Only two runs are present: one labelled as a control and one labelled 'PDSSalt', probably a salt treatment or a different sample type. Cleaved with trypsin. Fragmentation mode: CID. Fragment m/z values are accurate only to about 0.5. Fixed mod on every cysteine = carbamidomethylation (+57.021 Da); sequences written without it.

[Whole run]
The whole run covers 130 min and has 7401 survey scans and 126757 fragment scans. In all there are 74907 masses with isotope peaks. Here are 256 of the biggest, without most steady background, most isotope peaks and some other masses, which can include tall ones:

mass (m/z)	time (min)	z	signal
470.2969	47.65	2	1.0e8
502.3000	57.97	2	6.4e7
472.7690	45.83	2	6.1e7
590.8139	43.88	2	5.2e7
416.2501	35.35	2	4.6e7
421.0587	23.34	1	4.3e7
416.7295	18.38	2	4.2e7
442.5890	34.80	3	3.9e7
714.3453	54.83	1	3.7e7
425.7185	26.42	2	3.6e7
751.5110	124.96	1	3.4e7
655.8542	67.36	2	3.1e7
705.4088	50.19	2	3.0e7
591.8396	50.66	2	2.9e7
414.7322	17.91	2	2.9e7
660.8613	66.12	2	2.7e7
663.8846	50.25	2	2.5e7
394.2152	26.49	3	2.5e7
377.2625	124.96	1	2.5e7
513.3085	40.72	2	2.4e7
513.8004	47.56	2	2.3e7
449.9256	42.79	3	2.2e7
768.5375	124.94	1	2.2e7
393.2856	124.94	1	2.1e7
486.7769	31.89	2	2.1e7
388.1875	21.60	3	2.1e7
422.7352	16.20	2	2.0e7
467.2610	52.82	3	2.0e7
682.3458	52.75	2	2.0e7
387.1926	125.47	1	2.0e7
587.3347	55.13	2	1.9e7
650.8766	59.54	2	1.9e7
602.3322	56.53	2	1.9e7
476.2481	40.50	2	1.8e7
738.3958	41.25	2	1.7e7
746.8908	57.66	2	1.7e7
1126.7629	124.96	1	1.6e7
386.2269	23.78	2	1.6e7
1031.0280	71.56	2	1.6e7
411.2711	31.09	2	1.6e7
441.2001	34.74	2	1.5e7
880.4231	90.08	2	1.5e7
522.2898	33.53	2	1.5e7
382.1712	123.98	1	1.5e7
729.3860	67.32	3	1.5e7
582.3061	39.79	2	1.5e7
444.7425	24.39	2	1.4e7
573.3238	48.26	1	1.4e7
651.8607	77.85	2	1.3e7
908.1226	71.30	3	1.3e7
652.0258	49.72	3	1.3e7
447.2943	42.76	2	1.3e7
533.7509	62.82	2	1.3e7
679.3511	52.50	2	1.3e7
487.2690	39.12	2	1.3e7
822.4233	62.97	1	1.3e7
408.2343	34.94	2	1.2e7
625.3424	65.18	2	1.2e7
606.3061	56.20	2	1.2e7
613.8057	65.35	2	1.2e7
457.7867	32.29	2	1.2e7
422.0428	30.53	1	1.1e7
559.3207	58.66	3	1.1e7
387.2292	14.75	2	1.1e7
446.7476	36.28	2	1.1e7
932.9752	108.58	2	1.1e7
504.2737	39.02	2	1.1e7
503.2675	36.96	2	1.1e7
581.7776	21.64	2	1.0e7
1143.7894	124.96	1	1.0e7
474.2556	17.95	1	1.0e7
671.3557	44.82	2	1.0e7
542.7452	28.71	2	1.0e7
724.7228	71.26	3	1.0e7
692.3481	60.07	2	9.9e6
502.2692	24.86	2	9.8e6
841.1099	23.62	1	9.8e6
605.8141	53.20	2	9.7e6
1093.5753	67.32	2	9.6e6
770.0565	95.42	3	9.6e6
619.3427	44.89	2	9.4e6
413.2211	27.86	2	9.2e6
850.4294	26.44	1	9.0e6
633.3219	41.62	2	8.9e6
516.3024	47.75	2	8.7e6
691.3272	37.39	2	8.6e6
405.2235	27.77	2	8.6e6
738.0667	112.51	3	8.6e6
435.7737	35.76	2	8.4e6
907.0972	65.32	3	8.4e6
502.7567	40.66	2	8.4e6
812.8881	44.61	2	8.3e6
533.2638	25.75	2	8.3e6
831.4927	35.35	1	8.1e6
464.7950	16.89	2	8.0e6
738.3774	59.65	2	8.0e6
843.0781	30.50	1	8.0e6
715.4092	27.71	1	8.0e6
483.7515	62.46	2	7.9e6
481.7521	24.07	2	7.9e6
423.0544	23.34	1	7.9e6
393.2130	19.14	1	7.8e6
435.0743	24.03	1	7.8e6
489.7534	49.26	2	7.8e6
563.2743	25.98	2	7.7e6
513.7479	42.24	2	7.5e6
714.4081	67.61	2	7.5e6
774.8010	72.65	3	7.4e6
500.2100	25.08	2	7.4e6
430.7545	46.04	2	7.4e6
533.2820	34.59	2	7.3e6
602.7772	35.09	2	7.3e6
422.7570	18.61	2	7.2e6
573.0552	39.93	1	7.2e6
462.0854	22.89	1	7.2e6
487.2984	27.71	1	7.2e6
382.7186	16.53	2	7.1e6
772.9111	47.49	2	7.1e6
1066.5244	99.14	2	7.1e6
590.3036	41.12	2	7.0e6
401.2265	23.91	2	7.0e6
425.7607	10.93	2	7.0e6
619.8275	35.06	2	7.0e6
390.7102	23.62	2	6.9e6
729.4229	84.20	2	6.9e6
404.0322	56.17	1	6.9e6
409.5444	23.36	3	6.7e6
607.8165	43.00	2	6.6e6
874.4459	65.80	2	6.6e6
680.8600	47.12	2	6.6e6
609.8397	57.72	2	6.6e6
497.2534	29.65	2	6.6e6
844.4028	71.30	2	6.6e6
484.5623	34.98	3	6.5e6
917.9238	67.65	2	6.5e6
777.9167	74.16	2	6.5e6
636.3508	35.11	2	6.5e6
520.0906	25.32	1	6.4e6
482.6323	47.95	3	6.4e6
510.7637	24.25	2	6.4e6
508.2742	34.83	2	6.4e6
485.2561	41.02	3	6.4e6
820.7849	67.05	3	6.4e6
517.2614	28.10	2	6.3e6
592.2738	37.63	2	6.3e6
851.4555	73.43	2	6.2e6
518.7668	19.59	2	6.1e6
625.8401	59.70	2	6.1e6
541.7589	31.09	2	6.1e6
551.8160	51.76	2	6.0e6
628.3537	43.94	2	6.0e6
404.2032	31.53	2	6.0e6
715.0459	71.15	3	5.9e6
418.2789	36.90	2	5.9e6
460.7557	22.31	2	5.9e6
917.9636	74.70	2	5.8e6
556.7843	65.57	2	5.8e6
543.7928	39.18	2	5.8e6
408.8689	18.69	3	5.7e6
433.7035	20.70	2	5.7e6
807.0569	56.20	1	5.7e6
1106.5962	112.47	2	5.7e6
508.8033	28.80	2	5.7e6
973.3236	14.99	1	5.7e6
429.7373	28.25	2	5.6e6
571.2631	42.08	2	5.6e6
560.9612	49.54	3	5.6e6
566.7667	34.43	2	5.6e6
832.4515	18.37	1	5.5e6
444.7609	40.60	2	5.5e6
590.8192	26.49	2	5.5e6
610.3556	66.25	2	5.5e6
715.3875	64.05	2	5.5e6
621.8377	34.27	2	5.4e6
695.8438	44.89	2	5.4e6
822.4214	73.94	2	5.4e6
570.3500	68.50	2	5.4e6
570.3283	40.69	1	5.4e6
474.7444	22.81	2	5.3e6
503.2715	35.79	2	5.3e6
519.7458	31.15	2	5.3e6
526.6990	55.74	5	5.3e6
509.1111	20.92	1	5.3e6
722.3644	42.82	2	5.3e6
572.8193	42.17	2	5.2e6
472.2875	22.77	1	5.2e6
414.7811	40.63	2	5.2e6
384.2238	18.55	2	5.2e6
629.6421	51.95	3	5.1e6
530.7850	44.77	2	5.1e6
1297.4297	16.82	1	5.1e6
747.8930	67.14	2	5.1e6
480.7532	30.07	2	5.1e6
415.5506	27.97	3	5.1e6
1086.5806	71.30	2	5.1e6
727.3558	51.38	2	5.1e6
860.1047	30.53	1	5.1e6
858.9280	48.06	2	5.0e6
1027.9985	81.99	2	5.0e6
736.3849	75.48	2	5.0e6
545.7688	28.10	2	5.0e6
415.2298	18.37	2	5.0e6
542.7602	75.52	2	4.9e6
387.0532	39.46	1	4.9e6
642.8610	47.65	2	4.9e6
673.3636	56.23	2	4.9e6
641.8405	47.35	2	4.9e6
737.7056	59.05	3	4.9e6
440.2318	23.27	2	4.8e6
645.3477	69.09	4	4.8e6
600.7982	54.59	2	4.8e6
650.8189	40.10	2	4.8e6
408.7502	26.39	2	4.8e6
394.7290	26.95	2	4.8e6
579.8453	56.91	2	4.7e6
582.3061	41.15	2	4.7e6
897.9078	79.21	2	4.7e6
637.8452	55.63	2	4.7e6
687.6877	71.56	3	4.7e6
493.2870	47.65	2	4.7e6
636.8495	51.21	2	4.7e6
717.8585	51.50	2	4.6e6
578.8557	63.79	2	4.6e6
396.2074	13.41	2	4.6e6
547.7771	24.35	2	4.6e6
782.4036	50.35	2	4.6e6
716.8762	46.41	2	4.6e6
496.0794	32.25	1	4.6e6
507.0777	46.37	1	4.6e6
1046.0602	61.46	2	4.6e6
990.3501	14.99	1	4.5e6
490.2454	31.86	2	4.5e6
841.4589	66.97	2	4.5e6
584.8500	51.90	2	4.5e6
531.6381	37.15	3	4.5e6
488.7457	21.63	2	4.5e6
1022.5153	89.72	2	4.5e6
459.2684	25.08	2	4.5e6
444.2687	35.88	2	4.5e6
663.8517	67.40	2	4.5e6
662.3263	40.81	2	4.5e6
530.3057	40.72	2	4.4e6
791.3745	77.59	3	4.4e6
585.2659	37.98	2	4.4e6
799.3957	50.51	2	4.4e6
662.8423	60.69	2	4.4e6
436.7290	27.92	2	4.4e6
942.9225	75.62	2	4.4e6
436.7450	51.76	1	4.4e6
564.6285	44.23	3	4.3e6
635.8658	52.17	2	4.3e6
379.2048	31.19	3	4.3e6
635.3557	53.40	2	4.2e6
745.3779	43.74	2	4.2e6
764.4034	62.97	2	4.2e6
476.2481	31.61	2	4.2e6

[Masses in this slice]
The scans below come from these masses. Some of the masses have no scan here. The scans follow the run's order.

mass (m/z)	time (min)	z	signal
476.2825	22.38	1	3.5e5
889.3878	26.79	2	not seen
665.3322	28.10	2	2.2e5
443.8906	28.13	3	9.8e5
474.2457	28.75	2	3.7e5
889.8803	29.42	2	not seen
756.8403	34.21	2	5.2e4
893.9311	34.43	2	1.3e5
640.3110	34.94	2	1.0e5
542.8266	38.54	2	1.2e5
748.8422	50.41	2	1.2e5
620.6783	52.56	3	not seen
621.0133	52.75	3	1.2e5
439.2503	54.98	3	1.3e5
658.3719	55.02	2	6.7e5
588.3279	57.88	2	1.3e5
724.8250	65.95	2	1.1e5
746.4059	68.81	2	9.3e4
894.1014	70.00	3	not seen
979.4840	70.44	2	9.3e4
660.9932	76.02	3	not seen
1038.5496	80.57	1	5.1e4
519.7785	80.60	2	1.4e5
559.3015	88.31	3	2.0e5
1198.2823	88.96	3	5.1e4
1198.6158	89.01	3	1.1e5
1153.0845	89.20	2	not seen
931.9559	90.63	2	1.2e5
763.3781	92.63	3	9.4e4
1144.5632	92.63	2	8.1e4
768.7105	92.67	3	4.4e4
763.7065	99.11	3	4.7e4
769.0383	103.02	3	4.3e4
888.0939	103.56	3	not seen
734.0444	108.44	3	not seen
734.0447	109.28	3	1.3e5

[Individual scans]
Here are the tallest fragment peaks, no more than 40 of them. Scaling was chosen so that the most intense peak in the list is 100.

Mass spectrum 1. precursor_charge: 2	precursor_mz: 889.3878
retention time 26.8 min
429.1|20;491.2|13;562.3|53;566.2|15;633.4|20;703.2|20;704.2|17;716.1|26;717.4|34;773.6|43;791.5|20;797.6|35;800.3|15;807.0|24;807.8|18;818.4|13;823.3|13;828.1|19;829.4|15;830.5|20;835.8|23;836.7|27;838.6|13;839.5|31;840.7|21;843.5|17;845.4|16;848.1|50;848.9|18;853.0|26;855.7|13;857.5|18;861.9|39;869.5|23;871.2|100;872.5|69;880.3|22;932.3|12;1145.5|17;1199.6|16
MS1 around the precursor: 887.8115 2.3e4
Candidate: AINSGECNGGNAAAMNAR
Estimated probability: 90%
What each peak is: y4 (491.2); y5 (562.3); y6 (633.4); y16 2+ (797.6); y8-H2O (800.3); y8 (818.4); b8-NH3 (829.4); parent-H2O 2+ (880.3); y10 (932.3); b12 (1145.5); b13-NH3 (1199.6)

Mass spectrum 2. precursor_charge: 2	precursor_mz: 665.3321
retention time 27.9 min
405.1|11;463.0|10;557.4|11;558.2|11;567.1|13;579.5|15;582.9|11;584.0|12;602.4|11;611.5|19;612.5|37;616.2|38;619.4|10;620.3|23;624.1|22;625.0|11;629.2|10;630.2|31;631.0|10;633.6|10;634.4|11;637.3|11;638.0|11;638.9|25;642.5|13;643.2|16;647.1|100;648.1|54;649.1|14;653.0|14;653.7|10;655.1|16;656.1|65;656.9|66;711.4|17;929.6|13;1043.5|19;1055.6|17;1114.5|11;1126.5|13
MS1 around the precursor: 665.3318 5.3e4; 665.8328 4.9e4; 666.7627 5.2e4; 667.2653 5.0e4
Candidate: TNANSMVSHIAGK
Estimated probability: 99%
What each peak is: y11 2+ (558.2); y6 (612.5); b6 (619.4); parent-H2O 2+ (656.1); y7 (711.4); y9 (929.6); y10 (1043.5); b10 (1055.6); y11 (1114.5); b11 (1126.5)

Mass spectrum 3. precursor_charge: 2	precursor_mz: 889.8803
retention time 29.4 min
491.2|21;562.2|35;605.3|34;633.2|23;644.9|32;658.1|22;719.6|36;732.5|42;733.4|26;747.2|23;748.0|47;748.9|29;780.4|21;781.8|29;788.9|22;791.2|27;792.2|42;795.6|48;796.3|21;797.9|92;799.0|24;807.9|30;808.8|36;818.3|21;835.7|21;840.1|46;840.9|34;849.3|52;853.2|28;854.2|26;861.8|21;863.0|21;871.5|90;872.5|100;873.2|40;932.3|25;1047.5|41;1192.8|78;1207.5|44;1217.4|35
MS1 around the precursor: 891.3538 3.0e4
Compared with scan 1, this peptide measures about 0.99 Da heavier. Shared peaks include scan 1's y4, y5, y6, y8, y10 and y16 2+.
Candidate: AINSGECN(+0.98)GGNAAAMNAR
Estimated probability: 98%
What each peak is: y4 (491.2); y5 (562.2); y6 (633.2); b7 (732.5); b7 isotope (733.4); y16-H2O 2+ (788.9); y16 2+ (797.9); y8 (818.3); y10 (932.3); y11 (1047.5); y12 (1207.5); b13 (1217.4)

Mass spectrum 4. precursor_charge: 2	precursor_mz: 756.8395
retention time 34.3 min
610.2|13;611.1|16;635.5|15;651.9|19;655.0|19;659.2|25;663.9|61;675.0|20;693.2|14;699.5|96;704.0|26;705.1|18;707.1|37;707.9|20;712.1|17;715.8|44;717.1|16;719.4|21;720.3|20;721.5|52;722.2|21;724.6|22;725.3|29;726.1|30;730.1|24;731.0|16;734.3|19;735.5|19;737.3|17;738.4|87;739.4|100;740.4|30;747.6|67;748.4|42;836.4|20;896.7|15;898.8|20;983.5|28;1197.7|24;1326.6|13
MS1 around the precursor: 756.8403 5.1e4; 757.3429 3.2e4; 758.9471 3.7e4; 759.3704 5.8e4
Candidate: SVEDVM(+15.99)TEAEATSK
Estimated probability: 90%
What each peak is: b6-H2O (659.2); y12 2+ (663.9); parent-H2O 2+ (747.6); y8 (836.4); y9 (983.5); y11 (1197.7); y12 (1326.6)

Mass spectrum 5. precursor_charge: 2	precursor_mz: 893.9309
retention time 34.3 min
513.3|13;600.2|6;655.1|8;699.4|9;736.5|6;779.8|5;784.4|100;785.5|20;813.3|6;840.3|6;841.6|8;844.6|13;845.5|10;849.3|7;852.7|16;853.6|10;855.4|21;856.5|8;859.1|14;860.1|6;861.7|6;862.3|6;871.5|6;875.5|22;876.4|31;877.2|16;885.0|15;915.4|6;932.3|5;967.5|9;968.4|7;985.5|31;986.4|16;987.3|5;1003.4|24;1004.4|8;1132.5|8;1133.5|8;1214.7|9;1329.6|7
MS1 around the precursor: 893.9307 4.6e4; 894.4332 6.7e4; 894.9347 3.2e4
Candidate: AGTVEDSGNTAPSSPAGLR
Estimated probability: 90%
What each peak is: y5 (513.3); y6 (600.2); b8-H2O (699.4); y8 (784.4); y8 isotope (785.5); b9-H2O (813.3); y9 (855.4); y9 isotope (856.5); parent-H2O 2+ (885.0); b10-NH3 (915.4); b10 (932.3); b11-H2O (985.5); b11 (1003.4); b11 isotope (1004.4); y13 (1214.7); y14 (1329.6)

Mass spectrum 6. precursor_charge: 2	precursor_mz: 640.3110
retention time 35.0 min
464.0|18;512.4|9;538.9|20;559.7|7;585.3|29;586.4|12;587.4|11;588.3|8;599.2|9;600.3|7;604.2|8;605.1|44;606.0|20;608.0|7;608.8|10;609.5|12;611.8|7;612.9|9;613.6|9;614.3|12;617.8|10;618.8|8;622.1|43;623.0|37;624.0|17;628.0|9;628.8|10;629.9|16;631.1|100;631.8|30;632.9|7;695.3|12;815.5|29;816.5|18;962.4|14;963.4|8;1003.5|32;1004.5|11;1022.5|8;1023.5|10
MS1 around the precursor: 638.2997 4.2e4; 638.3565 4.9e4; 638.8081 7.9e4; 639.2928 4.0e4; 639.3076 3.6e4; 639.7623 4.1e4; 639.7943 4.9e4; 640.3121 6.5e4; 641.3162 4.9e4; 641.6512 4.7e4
Candidate: LYSDSEPIEAR
Estimated probability: 60%
Close rivals: anything else 40%
What each peak is: y5 (585.3); y5 isotope (586.4); parent-H2O 2+ (631.1); b6 (695.3); y9 (1003.5); y9 isotope (1004.5)

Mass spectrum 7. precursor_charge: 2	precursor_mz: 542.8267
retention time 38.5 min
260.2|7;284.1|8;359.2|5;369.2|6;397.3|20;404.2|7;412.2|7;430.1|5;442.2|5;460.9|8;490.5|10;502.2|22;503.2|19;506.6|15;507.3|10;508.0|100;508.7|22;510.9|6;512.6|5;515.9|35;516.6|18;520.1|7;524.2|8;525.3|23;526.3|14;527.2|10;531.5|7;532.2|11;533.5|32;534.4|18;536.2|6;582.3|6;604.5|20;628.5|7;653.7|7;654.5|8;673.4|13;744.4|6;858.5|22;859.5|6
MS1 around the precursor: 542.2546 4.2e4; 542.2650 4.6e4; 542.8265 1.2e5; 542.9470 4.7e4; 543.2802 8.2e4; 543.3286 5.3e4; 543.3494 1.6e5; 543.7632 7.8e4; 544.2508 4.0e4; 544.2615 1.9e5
Candidate: LINAGIVQTR
Estimated probability: 99%
What each peak is: y3 (404.2); b4 (412.2); parent-H2O 2+ (533.5); b6 (582.3); y6 (673.4); y7 (744.4); y8 (858.5); y8 isotope (859.5)

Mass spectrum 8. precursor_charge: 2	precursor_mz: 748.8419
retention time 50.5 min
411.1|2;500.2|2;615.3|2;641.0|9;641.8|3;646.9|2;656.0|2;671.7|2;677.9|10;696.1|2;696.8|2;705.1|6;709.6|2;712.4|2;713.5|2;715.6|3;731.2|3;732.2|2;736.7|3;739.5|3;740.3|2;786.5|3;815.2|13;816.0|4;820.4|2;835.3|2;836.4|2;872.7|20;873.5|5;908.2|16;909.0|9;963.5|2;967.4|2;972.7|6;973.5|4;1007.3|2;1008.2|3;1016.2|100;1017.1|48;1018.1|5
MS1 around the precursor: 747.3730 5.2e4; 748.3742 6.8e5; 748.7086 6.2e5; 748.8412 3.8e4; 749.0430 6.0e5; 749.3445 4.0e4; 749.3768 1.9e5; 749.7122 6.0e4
Candidate: SVEDVMTEAEATSK
Estimated probability: 90%
What each peak is: y8 (836.4); y9 (967.4)

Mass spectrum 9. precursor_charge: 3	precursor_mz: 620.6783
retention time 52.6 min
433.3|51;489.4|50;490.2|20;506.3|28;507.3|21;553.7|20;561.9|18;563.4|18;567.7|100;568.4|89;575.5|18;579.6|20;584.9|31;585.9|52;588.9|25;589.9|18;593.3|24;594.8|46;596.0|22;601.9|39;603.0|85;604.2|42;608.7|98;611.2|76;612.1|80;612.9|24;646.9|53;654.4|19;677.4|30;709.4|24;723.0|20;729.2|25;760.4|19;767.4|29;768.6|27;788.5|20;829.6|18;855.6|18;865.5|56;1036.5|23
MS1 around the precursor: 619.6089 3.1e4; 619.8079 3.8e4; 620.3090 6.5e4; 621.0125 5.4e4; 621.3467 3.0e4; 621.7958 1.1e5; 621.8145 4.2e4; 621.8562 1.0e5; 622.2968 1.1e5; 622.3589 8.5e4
Candidate: HFGLIPSGGGGILTHAVAR
Estimated probability: 90%
What each peak is: b5 (568.4); y14 2+ (646.9); y6 or b14 2+ (654.4); b15 2+ (723.0); y16 2+ (760.4); y7 (767.4); y17 2+ (788.5)

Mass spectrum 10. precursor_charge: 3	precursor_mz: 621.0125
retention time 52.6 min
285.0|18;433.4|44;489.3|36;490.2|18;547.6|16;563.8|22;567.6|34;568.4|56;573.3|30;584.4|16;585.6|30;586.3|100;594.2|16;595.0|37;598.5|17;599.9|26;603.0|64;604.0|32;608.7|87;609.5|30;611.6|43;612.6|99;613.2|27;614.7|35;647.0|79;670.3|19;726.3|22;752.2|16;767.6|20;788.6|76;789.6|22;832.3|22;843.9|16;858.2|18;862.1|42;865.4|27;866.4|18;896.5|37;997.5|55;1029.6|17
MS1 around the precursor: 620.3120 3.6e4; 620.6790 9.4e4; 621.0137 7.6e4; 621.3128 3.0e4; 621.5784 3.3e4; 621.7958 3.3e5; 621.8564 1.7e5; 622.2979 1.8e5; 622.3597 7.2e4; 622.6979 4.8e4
Candidate: HFGLIPSGGGGILTHAVAR at M+1
Estimated probability: 99%
What each peak is: b2 or b5 2+ (285.0); b12 2+ (547.6); b5 (568.4); b13-H2O 2+ (595.0); y13 2+ (598.5); parent-H2O 3+ (614.7); y14 2+ (647.0); b7 (752.2); y7 (767.6); y17 2+ (788.6); b18 2+ (843.9); y18 2+ (862.1)

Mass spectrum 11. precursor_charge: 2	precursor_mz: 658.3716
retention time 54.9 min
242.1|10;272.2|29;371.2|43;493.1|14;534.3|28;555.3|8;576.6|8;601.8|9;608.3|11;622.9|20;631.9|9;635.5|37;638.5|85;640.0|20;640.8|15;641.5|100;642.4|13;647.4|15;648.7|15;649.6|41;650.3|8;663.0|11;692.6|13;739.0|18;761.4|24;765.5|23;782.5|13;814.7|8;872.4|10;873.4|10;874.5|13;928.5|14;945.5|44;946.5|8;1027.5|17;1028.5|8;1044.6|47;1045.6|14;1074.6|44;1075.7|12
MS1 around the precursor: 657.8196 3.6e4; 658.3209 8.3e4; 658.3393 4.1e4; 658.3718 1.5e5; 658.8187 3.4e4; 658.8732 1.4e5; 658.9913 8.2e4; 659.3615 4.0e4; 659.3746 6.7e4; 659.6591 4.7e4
Candidate: IQEALNIYVPR
Estimated probability: 99%
What each peak is: b2 (242.1); y2 (272.2); y3 or b3 (371.2); y4 (534.3); b5 (555.3); y10 2+ (601.8); y5 (647.4); parent-H2O 2+ (649.6); parent-NH3 2+ (650.3); y6 (761.4); b7-NH3 (765.5); b7 (782.5); y7 (874.5); b8-NH3 (928.5); y8 (945.5); y8 isotope (946.5); b9-NH3 (1027.5); b9-NH3 isotope (1028.5); b9 (1044.6); b9 isotope (1045.6); y9 (1074.6); y9 isotope (1075.7)

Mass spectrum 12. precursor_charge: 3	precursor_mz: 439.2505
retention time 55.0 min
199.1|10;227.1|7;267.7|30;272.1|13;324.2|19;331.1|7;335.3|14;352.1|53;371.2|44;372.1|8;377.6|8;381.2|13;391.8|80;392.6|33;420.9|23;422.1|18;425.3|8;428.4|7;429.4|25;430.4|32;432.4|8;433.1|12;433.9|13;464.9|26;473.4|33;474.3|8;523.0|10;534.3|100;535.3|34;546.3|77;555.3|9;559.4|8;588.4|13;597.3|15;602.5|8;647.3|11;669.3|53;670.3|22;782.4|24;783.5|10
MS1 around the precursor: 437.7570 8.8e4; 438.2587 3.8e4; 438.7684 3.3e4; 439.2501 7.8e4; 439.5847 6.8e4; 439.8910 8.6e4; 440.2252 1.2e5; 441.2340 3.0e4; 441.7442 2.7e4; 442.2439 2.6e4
The same neutral mass as scan 11, at another charge and at about the same time. Recurring here: scan 11's b5, b7, y2, y4 and y5.
Candidate: IQEALNIYVPR
Estimated probability: 99%
What each peak is: y4 2+ (267.7); y2 (272.1); y5 2+ (324.2); b6 2+ (335.3); y3 or b3 (371.2); y6 2+ (381.2); b7 2+ (391.8); y8 2+ or b8 2+ (473.4); b9 2+ (523.0); y4 (534.3); y4 isotope (535.3); b5 (555.3); y5 (647.3); b6 (669.3); b6 isotope (670.3); b7 (782.4); b7 isotope (783.5)

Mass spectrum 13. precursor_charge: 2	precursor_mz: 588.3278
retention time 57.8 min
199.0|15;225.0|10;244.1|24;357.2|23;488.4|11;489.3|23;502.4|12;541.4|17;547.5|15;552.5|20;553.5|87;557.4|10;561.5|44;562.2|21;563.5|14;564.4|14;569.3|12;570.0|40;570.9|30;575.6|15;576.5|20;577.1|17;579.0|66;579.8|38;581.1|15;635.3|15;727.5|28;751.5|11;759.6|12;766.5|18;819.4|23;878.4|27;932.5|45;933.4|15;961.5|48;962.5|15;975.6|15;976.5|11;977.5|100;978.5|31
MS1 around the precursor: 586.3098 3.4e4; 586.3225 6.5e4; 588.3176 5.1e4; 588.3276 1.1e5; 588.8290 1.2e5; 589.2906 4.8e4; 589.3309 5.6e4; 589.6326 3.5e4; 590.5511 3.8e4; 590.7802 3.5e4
Candidate: VVVDQFMLPK
Estimated probability: 99%
What each peak is: b2 (199.0); y2 (244.1); y3 (357.2); y4 (488.4); y8 2+ (489.3); b5 (541.4); parent-H2O 2+ (579.0); y5 (635.3); b7 (819.4); y7 (878.4); b8 (932.5); b8 isotope (933.4); y8 (977.5); y8 isotope (978.5)

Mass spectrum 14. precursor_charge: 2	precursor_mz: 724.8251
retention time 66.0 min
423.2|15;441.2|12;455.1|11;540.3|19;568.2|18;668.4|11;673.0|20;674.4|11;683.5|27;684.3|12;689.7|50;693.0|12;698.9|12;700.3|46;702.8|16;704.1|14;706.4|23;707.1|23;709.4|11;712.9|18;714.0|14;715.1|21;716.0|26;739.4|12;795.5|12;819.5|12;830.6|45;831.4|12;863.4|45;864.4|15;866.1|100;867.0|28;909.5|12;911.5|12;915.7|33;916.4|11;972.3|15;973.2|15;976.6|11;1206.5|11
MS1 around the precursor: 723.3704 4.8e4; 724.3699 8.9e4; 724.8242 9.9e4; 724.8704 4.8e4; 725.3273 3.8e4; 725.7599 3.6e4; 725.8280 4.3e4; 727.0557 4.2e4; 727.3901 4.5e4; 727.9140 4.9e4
Candidate: ELDDLYCVYMK
Estimated probability: 99%
What each peak is: y3-H2O (423.2); y3 (441.2); b4-H2O (455.1); y4 (540.3); b5-H2O (568.2); y5 (700.3); parent-H2O 2+ (716.0); y6 (863.4); y6 isotope (864.4); b7 (909.5); y7 (976.6); y9 (1206.5)

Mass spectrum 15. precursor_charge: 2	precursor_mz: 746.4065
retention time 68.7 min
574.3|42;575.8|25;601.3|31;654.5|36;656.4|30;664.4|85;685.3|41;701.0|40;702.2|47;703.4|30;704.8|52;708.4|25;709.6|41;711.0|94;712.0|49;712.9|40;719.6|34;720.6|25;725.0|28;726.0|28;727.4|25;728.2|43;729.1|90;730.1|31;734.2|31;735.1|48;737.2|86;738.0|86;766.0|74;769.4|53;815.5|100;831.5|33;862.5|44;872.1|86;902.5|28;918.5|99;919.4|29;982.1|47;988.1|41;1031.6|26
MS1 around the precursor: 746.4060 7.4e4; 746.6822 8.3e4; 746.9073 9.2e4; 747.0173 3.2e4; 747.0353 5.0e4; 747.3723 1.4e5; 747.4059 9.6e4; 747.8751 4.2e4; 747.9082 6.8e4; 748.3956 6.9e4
Candidate: AIEFLSETNNLLK
Estimated probability: 99%
What each peak is: b5 (574.3); y5 (601.3); y11 2+ (654.5); y6 (702.2); y12 2+ (711.0); parent-H2O 2+ (737.2); y7 (831.5); y8 (918.5); y8 isotope (919.4); y9 (1031.6)

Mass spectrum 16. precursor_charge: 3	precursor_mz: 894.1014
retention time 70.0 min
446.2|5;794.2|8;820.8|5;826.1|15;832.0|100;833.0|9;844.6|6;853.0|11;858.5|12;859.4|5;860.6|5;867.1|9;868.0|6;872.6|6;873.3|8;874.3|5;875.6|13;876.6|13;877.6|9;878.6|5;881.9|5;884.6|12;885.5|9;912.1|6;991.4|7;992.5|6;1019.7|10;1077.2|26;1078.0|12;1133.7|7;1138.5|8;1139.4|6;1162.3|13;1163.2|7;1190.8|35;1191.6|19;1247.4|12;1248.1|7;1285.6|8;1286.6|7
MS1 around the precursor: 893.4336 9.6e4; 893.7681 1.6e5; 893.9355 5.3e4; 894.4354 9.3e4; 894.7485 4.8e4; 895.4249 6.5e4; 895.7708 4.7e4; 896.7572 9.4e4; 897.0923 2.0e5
Candidate: SVLGGLDNTYFVGNAPMAHMVTEQK at M+1
Estimated probability: 90%
What each peak is: y23 3+ (832.0); y7 (872.6); y16 2+ (912.1); y18 2+ (1019.7); y19 2+ (1077.2); y20 2+ (1133.7); b22 2+ (1138.5); y21 2+ (1162.3); y22 2+ (1190.8); y23 2+ (1247.4)

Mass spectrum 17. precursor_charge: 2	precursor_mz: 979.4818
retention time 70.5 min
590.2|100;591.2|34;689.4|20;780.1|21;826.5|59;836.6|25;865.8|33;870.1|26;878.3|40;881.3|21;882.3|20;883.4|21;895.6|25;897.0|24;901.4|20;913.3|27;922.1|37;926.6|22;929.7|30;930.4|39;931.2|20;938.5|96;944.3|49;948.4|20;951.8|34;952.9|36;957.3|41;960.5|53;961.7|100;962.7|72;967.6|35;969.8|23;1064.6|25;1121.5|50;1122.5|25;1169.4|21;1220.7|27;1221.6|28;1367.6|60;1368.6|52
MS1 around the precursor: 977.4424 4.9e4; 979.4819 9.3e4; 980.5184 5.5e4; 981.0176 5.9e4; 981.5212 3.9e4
Candidate: GMSGYQIVGFEVVPCSVK at M+1
Estimated probability: 70%
Close rivals: anything else 30%
What each peak is: y5 (590.2); y5 isotope (591.2); y6 (689.4); b8 (836.6); parent-H2O 2+ (969.8); y9 (1064.6); y10 (1121.5); y10 isotope (1122.5); b11 (1169.4); y11 (1220.7); b13 (1367.6); b13 isotope (1368.6)

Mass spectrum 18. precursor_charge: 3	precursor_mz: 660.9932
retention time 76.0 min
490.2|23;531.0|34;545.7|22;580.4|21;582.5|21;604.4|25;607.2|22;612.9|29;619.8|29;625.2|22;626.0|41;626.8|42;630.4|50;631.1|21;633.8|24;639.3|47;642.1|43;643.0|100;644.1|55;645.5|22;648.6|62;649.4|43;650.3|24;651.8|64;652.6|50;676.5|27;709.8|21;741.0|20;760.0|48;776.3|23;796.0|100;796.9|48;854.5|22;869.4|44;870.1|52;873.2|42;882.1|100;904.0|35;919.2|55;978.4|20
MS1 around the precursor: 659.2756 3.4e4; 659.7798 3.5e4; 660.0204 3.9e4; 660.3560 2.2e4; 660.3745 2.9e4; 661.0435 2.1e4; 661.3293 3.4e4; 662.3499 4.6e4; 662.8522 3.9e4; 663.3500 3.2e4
Candidate: SMEDPHLDLAELENIVR
Estimated probability: 99%
What each peak is: b11 2+ (619.8); y5 (630.4); y11 2+ (643.0); b12 2+ (676.5); b13 2+ (741.0); y13 2+ (760.0); b15 2+ or y7-H2O (854.5); y15 2+ (882.1); b16 2+ (904.0)

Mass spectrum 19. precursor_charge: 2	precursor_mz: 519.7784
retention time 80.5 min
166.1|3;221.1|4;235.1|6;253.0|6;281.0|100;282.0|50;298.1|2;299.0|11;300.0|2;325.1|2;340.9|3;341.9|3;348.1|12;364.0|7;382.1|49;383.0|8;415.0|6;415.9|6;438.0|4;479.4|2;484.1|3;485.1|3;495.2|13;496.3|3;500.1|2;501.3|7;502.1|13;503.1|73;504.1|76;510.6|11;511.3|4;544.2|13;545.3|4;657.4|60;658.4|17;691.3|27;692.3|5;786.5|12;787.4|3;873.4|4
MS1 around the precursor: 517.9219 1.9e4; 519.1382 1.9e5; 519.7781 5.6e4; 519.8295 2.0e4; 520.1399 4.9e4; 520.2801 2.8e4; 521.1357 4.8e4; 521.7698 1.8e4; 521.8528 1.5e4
Candidate: AYLPVIESF
Estimated probability: 99%
What each peak is: y1 (166.1); y2 (253.0); b3 (348.1); y3-H2O (364.0); y3 (382.1); y3 isotope (383.0); y4 (495.2); y4 isotope (496.3); parent-H2O 2+ (510.6); b5 (544.2); b5 isotope (545.3); b6 (657.4); b6 isotope (658.4); y6 (691.3); y6 isotope (692.3); b7 (786.5); b7 isotope (787.4); b8 (873.4)

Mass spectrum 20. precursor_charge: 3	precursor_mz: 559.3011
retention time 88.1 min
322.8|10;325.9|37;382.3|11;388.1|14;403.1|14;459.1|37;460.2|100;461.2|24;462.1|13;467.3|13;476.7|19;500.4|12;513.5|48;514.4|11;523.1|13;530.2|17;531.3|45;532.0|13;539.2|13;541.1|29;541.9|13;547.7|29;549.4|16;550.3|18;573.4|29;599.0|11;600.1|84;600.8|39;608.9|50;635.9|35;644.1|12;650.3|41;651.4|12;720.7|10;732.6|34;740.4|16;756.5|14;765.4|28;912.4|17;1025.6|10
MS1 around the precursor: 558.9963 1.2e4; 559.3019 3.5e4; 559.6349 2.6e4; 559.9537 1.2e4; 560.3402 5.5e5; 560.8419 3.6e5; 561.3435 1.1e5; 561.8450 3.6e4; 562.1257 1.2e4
Candidate: EYLAAELLELAGNAAK
Estimated probability: 45%
Close rivals: EYLAAEILELAGNAAK 45%
Leucine and isoleucine cannot be told apart here.
What each peak is under the best match: y7 2+ (322.8); b3-H2O (388.1); y4 (403.1); b4-H2O (459.1); y5 (460.2); y5 isotope (461.2); y10 2+ (500.4); b5-H2O (530.2); y6 (531.3); b10 2+ (573.4); y12 2+ (600.8); b11 2+ (608.9); y13 2+ (635.9); y7 (644.1); b15-H2O 2+ (756.5)

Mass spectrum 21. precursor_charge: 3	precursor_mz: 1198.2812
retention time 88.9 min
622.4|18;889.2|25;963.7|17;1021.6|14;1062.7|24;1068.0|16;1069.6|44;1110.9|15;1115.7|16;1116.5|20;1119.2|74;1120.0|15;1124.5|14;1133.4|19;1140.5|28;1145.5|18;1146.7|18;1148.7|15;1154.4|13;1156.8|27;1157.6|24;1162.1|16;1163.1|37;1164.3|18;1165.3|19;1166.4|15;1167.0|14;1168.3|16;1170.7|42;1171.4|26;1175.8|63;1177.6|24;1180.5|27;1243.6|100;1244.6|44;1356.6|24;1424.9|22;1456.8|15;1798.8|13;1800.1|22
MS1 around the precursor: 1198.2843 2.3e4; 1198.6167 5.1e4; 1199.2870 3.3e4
Candidate: VIDDSTINEFAGHNDAILIVVIPAMQAPEVASSR
Estimated probability: 60%
Close rivals: anything else 40%
What each peak is: y12 2+ (622.4); b18 2+ (963.7); b20 2+ (1069.6); b10-H2O (1116.5); b21 2+ (1119.2); y11 (1146.7); y33 3+ (1165.3); b22 2+ (1175.8); a11 (1177.6); y12 (1243.6); y12 isotope (1244.6); y13 (1356.6); b27 2+ (1424.9)

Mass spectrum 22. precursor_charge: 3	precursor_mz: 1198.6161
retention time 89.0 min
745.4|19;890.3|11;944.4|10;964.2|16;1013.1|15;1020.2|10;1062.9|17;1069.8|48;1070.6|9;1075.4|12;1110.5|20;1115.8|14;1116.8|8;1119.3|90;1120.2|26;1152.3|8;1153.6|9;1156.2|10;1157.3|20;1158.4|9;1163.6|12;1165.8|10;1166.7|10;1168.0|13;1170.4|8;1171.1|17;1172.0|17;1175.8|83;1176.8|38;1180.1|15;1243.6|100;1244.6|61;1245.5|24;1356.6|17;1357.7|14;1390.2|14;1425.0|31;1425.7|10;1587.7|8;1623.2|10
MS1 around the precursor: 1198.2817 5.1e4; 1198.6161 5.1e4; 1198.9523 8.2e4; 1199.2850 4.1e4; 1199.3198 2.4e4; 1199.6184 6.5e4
Candidate: VIDDSTINEFAGHNDAILIVVIPAMQAPEVASSR at M+1
Estimated probability: 70%
Close rivals: VIDDSTINEFAGHN(+0.98)DAILIVVIPAMQAPEVASSR 15%; VIDDSTIN(+0.98)EFAGHNDAILIVVIPAMQAPEVASSR 5%
A deamidated peptide is hard to tell from a heavier isotope of the unmodified one.
What each peak is under the best match: y7 (745.4); y9 (944.4); b19 2+ (1020.2); b20 2+ (1069.8); y10 (1075.4); b21 2+ (1119.3); y22-H2O 2+ (1157.3); b22 2+ (1175.8); y12 (1243.6); y12 isotope (1244.6); y13 (1356.6); y13 isotope (1357.7); y27 2+ (1425.7); b30 2+ (1587.7); b31 2+ (1623.2)

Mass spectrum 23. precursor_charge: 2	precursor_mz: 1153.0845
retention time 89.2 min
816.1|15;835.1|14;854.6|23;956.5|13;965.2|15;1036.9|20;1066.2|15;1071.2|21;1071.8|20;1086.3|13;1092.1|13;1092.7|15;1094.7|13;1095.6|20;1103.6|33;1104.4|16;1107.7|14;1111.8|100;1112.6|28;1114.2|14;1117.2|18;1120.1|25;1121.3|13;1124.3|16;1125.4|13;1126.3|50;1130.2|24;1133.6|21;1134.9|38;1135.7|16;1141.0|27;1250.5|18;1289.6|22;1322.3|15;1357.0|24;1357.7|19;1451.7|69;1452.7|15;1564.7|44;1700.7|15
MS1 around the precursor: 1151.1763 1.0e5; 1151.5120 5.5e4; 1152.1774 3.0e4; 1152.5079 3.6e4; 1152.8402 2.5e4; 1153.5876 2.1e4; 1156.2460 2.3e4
Candidate: unassigned

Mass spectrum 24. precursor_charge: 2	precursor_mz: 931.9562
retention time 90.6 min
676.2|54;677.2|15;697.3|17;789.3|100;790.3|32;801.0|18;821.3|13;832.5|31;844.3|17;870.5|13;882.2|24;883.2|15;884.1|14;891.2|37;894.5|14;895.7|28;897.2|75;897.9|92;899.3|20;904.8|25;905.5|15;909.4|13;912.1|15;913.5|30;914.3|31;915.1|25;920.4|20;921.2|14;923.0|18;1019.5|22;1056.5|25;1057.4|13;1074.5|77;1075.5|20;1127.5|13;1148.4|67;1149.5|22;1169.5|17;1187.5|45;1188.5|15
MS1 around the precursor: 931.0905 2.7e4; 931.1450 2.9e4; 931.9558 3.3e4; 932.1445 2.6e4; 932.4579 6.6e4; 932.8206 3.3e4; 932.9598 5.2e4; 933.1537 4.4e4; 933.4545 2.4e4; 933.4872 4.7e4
Candidate: VNSLTSIETELPFSYY
Estimated probability: 90%
What each peak is: y5 (676.2); y5 isotope (677.2); b7-H2O (697.3); y6 (789.3); y6 isotope (790.3); b8 (844.3); parent-H2O 2+ (923.0); y8 (1019.5); b10-H2O (1056.5); b10 (1074.5); b10 isotope (1075.5); y9 (1148.4); y9 isotope (1149.5); b11-H2O (1169.5); b11 (1187.5); b11 isotope (1188.5)

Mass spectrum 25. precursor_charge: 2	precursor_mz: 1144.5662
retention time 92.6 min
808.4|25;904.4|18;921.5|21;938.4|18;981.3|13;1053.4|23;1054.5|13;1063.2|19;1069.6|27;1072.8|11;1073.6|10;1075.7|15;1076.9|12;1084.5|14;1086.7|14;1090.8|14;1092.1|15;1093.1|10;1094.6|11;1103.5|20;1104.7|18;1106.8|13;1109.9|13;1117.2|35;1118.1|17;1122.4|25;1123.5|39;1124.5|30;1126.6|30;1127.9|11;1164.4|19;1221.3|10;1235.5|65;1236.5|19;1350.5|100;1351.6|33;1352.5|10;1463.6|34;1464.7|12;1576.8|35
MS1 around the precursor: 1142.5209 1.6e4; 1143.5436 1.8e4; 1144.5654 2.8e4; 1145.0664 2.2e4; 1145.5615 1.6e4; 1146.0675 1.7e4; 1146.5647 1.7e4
Candidate: NGELANLLIDPEFAQEIMDR
Estimated probability: 60%
Close rivals: anything else 40%
What each peak is: b8-NH3 (808.4); b9-NH3 (921.5); b9 (938.4); b10 (1053.4); b10 isotope (1054.5); y10 (1235.5); y10 isotope (1236.5); y11 (1350.5); y11 isotope (1351.6); y12 (1463.6); y12 isotope (1464.7); y13 (1576.8)

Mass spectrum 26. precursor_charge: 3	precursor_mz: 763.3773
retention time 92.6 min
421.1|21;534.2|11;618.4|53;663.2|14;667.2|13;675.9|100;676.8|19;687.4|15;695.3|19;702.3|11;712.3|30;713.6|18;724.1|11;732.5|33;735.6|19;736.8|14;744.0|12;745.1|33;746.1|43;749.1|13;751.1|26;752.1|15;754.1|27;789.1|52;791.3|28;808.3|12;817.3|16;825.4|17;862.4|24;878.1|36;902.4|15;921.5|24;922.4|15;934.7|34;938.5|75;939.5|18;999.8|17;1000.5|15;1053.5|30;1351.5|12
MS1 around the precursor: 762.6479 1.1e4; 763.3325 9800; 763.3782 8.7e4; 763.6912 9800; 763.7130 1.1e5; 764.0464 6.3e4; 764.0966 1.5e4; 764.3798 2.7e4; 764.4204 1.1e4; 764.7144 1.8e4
Candidate: NGELANLLIDPEFAQEIMDR
Estimated probability: 99%
What each peak is: y3 (421.1); y4 (534.2); y10 2+ (618.4); y5 (663.2); y11 2+ (675.9); b7-NH3 (695.3); b7 (712.3); y12 2+ (732.5); y13 2+ (789.1); y6 (791.3); b8-NH3 (808.3); b8 (825.4); y7 (862.4); b16 2+ (878.1); y15 2+ (902.4); b9-NH3 (921.5); b9-NH3 isotope (922.4); b17 2+ (934.7); b9 (938.5); b9 isotope (939.5); b10 (1053.5)

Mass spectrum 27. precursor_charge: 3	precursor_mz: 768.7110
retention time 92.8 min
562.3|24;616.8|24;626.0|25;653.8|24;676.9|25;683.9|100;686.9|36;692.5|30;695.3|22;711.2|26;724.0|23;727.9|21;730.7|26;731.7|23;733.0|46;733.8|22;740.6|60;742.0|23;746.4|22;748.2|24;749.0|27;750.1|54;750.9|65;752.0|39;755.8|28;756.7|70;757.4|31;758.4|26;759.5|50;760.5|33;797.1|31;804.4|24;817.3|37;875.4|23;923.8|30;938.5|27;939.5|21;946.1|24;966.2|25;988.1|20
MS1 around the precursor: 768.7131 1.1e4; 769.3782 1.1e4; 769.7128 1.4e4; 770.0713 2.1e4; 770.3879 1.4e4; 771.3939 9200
Relative to scan 26, the neutral mass is about 16.00 Da heavier. Shared peaks include scan 26's b9. Moved by the same mass, divided by the ion's charge: scan 26's y11 2+ to 683.9, y13 2+ to 797.1.
Candidate: NGELANLLIDPEFAQEIM(+15.99)DR
Estimated probability: 90%
What each peak is: y11 2+ (683.9); b7-NH3 (695.3); y12 2+ or b14-H2O 2+ (740.6); y13 2+ (797.1); b9 (938.5); y16 2+ (946.1)

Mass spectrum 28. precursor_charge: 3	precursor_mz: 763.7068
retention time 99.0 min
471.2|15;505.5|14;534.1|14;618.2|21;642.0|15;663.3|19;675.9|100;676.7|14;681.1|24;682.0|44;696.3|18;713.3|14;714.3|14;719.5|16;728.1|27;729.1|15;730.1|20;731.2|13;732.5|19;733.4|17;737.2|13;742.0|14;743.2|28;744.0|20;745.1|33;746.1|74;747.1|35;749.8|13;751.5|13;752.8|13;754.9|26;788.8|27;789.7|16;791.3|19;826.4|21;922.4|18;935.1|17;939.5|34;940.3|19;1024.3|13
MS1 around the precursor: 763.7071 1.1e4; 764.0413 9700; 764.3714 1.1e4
Relative to scan 26, this peptide measures about 0.99 Da heavier. Shared peaks include scan 26's b17 2+, y4, y5, y6, y10 2+, y11 2+, y12 2+ and y13 2+.
Candidate: N(+0.98)GELANLLIDPEFAQEIMDR
Estimated probability: 75%
Close rivals: NGELAN(+0.98)LLIDPEFAQEIMDR 10%
Same sequence; the site is what is uncertain.
What each peak is under the best match: y4 (534.1); y10 2+ (618.2); y5 (663.3); y11 2+ (675.9); b7-NH3 (696.3); b7 (713.3); b13 2+ (714.3); y12 2+ (732.5); b14 2+ (749.8); y13 2+ (788.8); y6 (791.3); b8 (826.4); b9-NH3 (922.4); b17 2+ (935.1); b9 (939.5); b9 isotope (940.3)

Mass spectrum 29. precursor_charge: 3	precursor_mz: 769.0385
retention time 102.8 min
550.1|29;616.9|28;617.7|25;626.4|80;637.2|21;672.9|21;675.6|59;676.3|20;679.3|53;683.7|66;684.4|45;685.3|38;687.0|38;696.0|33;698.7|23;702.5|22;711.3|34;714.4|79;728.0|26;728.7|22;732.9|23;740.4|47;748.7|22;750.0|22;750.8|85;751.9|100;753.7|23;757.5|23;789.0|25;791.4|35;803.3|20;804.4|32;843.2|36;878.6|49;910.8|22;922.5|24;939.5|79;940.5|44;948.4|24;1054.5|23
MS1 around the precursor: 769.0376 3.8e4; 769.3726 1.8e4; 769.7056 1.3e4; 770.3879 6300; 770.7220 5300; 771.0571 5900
Candidate: N(+0.98)GELANLLIDPEFAQEIM(+15.99)DR
Estimated probability: 60%
Close rivals: NGELAN(+0.98)LLIDPEFAQEIM(+15.99)DR 15%; anything else 25%
Same sequence; the site is what is uncertain.
What each peak is under the best match: y4 (550.1); y10 2+ (626.4); y5 (679.3); y11 2+ (683.7); b13 2+ (714.4); y12 2+ (740.4); b14 2+ (750.0); b16 2+ or y7 (878.6); y15 2+ (910.8); b9-NH3 (922.5); b9 (939.5); b9 isotope (940.5); b10 (1054.5)

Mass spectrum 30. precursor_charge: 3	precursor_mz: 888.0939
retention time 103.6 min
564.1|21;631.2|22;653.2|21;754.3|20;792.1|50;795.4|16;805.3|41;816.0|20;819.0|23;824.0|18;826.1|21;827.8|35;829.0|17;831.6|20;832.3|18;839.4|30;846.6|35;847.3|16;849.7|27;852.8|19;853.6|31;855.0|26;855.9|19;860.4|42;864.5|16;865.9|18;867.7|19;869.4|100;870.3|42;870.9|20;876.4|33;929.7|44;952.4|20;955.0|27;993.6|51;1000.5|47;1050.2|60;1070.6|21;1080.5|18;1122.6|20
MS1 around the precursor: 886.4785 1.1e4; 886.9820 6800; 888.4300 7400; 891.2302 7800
Candidate: (+42.01)-MNYIIGAFKPPCDIFVTFSDER
Estimated probability: 90%
What each peak is: b4 (564.1); y5 (653.2); y6 (754.3); y13 2+ (792.1); b7 (805.3); y15 2+ (929.7); b8 (952.4); b16 2+ (955.0); y17 2+ (993.6); y8 (1000.5); y18 2+ (1050.2); b9 (1080.5); b19 2+ (1122.6)

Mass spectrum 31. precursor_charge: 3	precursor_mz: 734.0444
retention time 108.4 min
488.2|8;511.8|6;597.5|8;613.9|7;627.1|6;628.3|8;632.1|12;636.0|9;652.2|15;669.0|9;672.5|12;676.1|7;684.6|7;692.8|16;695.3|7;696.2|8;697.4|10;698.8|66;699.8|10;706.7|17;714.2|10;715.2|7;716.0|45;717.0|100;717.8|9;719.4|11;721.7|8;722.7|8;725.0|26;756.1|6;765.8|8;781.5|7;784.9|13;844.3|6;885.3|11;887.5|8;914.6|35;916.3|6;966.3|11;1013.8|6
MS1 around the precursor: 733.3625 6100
Candidate: SGDIPPYPEMILAAIEALGDK
Estimated probability: 30%
Close rivals: SGDIPPYPEMIIAAIEALGDK 30%; anything else 40%
Leucine and isoleucine cannot be told apart here.
What each peak is under the best match: y12-H2O 2+ (613.9); y6 (632.1); b13 2+ (692.8); b14-H2O 2+ (719.4); b15 2+ (784.9); b17 2+ (885.3); y9 (887.5); y17 2+ (914.6)

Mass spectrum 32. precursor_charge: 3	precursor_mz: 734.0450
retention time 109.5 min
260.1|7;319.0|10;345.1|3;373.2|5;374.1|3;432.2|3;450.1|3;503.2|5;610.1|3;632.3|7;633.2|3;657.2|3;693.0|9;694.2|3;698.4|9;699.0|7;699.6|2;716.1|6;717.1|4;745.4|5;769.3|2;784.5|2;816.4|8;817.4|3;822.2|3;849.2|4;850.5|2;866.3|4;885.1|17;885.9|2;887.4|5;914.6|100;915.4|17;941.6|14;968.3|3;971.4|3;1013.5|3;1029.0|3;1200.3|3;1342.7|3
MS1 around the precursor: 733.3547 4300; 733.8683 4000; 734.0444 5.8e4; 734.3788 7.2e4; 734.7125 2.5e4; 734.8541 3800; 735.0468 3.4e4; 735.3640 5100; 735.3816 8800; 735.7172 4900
Candidate: SGDIPPYPEMILAAIEALGDK
Estimated probability: 50%
Close rivals: SGDIPPYPEMIIAAIEALGDK 50%
Leucine and isoleucine cannot be told apart here.
What each peak is under the best match: b3 (260.1); y3 (319.0); b4 (373.2); y4 (432.2); y5 (503.2); y6 (632.3); y6 isotope (633.2); b13 2+ (693.0); y7 (745.4); y8 (816.4); b17 2+ (885.1); y9 (887.4); y17 2+ (914.6); b18 2+ (941.6)

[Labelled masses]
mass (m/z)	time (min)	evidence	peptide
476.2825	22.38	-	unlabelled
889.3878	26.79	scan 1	AINSGECNGGNAAAMNAR
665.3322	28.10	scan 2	TNANSMVSHIAGK
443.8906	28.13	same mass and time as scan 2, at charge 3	TNANSMVSHIAGK
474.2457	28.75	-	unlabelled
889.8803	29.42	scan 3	AINSGECN(+0.98)GGNAAAMNAR
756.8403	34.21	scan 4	SVEDVM(+15.99)TEAEATSK
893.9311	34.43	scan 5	AGTVEDSGNTAPSSPAGLR
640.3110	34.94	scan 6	LYSDSEPIEAR (uncertain)
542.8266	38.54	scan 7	LINAGIVQTR
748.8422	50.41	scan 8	SVEDVMTEAEATSK
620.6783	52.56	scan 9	HFGLIPSGGGGILTHAVAR
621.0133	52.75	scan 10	HFGLIPSGGGGILTHAVAR at M+1
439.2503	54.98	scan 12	IQEALNIYVPR
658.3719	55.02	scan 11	IQEALNIYVPR
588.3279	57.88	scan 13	VVVDQFMLPK
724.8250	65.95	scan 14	ELDDLYCVYMK
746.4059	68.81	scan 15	AIEFLSETNNLLK
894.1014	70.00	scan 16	SVLGGLDNTYFVGNAPMAHMVTEQK at M+1
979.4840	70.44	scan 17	GMSGYQIVGFEVVPCSVK at M+1 (uncertain)
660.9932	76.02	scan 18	SMEDPHLDLAELENIVR
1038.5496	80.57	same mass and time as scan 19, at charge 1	AYLPVIESF
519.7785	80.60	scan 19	AYLPVIESF
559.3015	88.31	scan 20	EYLAAELLELAGNAAK (I or L uncertain)
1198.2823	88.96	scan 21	VIDDSTINEFAGHNDAILIVVIPAMQAPEVASSR (uncertain)
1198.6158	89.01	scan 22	VIDDSTINEFAGHNDAILIVVIPAMQAPEVASSR at M+1 (uncertain)
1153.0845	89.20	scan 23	unlabelled
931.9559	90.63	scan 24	VNSLTSIETELPFSYY
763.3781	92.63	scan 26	NGELANLLIDPEFAQEIMDR
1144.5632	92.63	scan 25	NGELANLLIDPEFAQEIMDR (uncertain)
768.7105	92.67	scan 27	NGELANLLIDPEFAQEIM(+15.99)DR
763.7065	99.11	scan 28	N(+0.98)GELANLLIDPEFAQEIMDR (site uncertain)
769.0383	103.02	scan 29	N(+0.98)GELANLLIDPEFAQEIM(+15.99)DR (uncertain)
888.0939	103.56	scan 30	(+42.01)-MNYIIGAFKPPCDIFVTFSDER
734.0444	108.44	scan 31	SGDIPPYPEMILAAIEALGDK (only a guess)
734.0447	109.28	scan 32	SGDIPPYPEMILAAIEALGDK (I or L uncertain)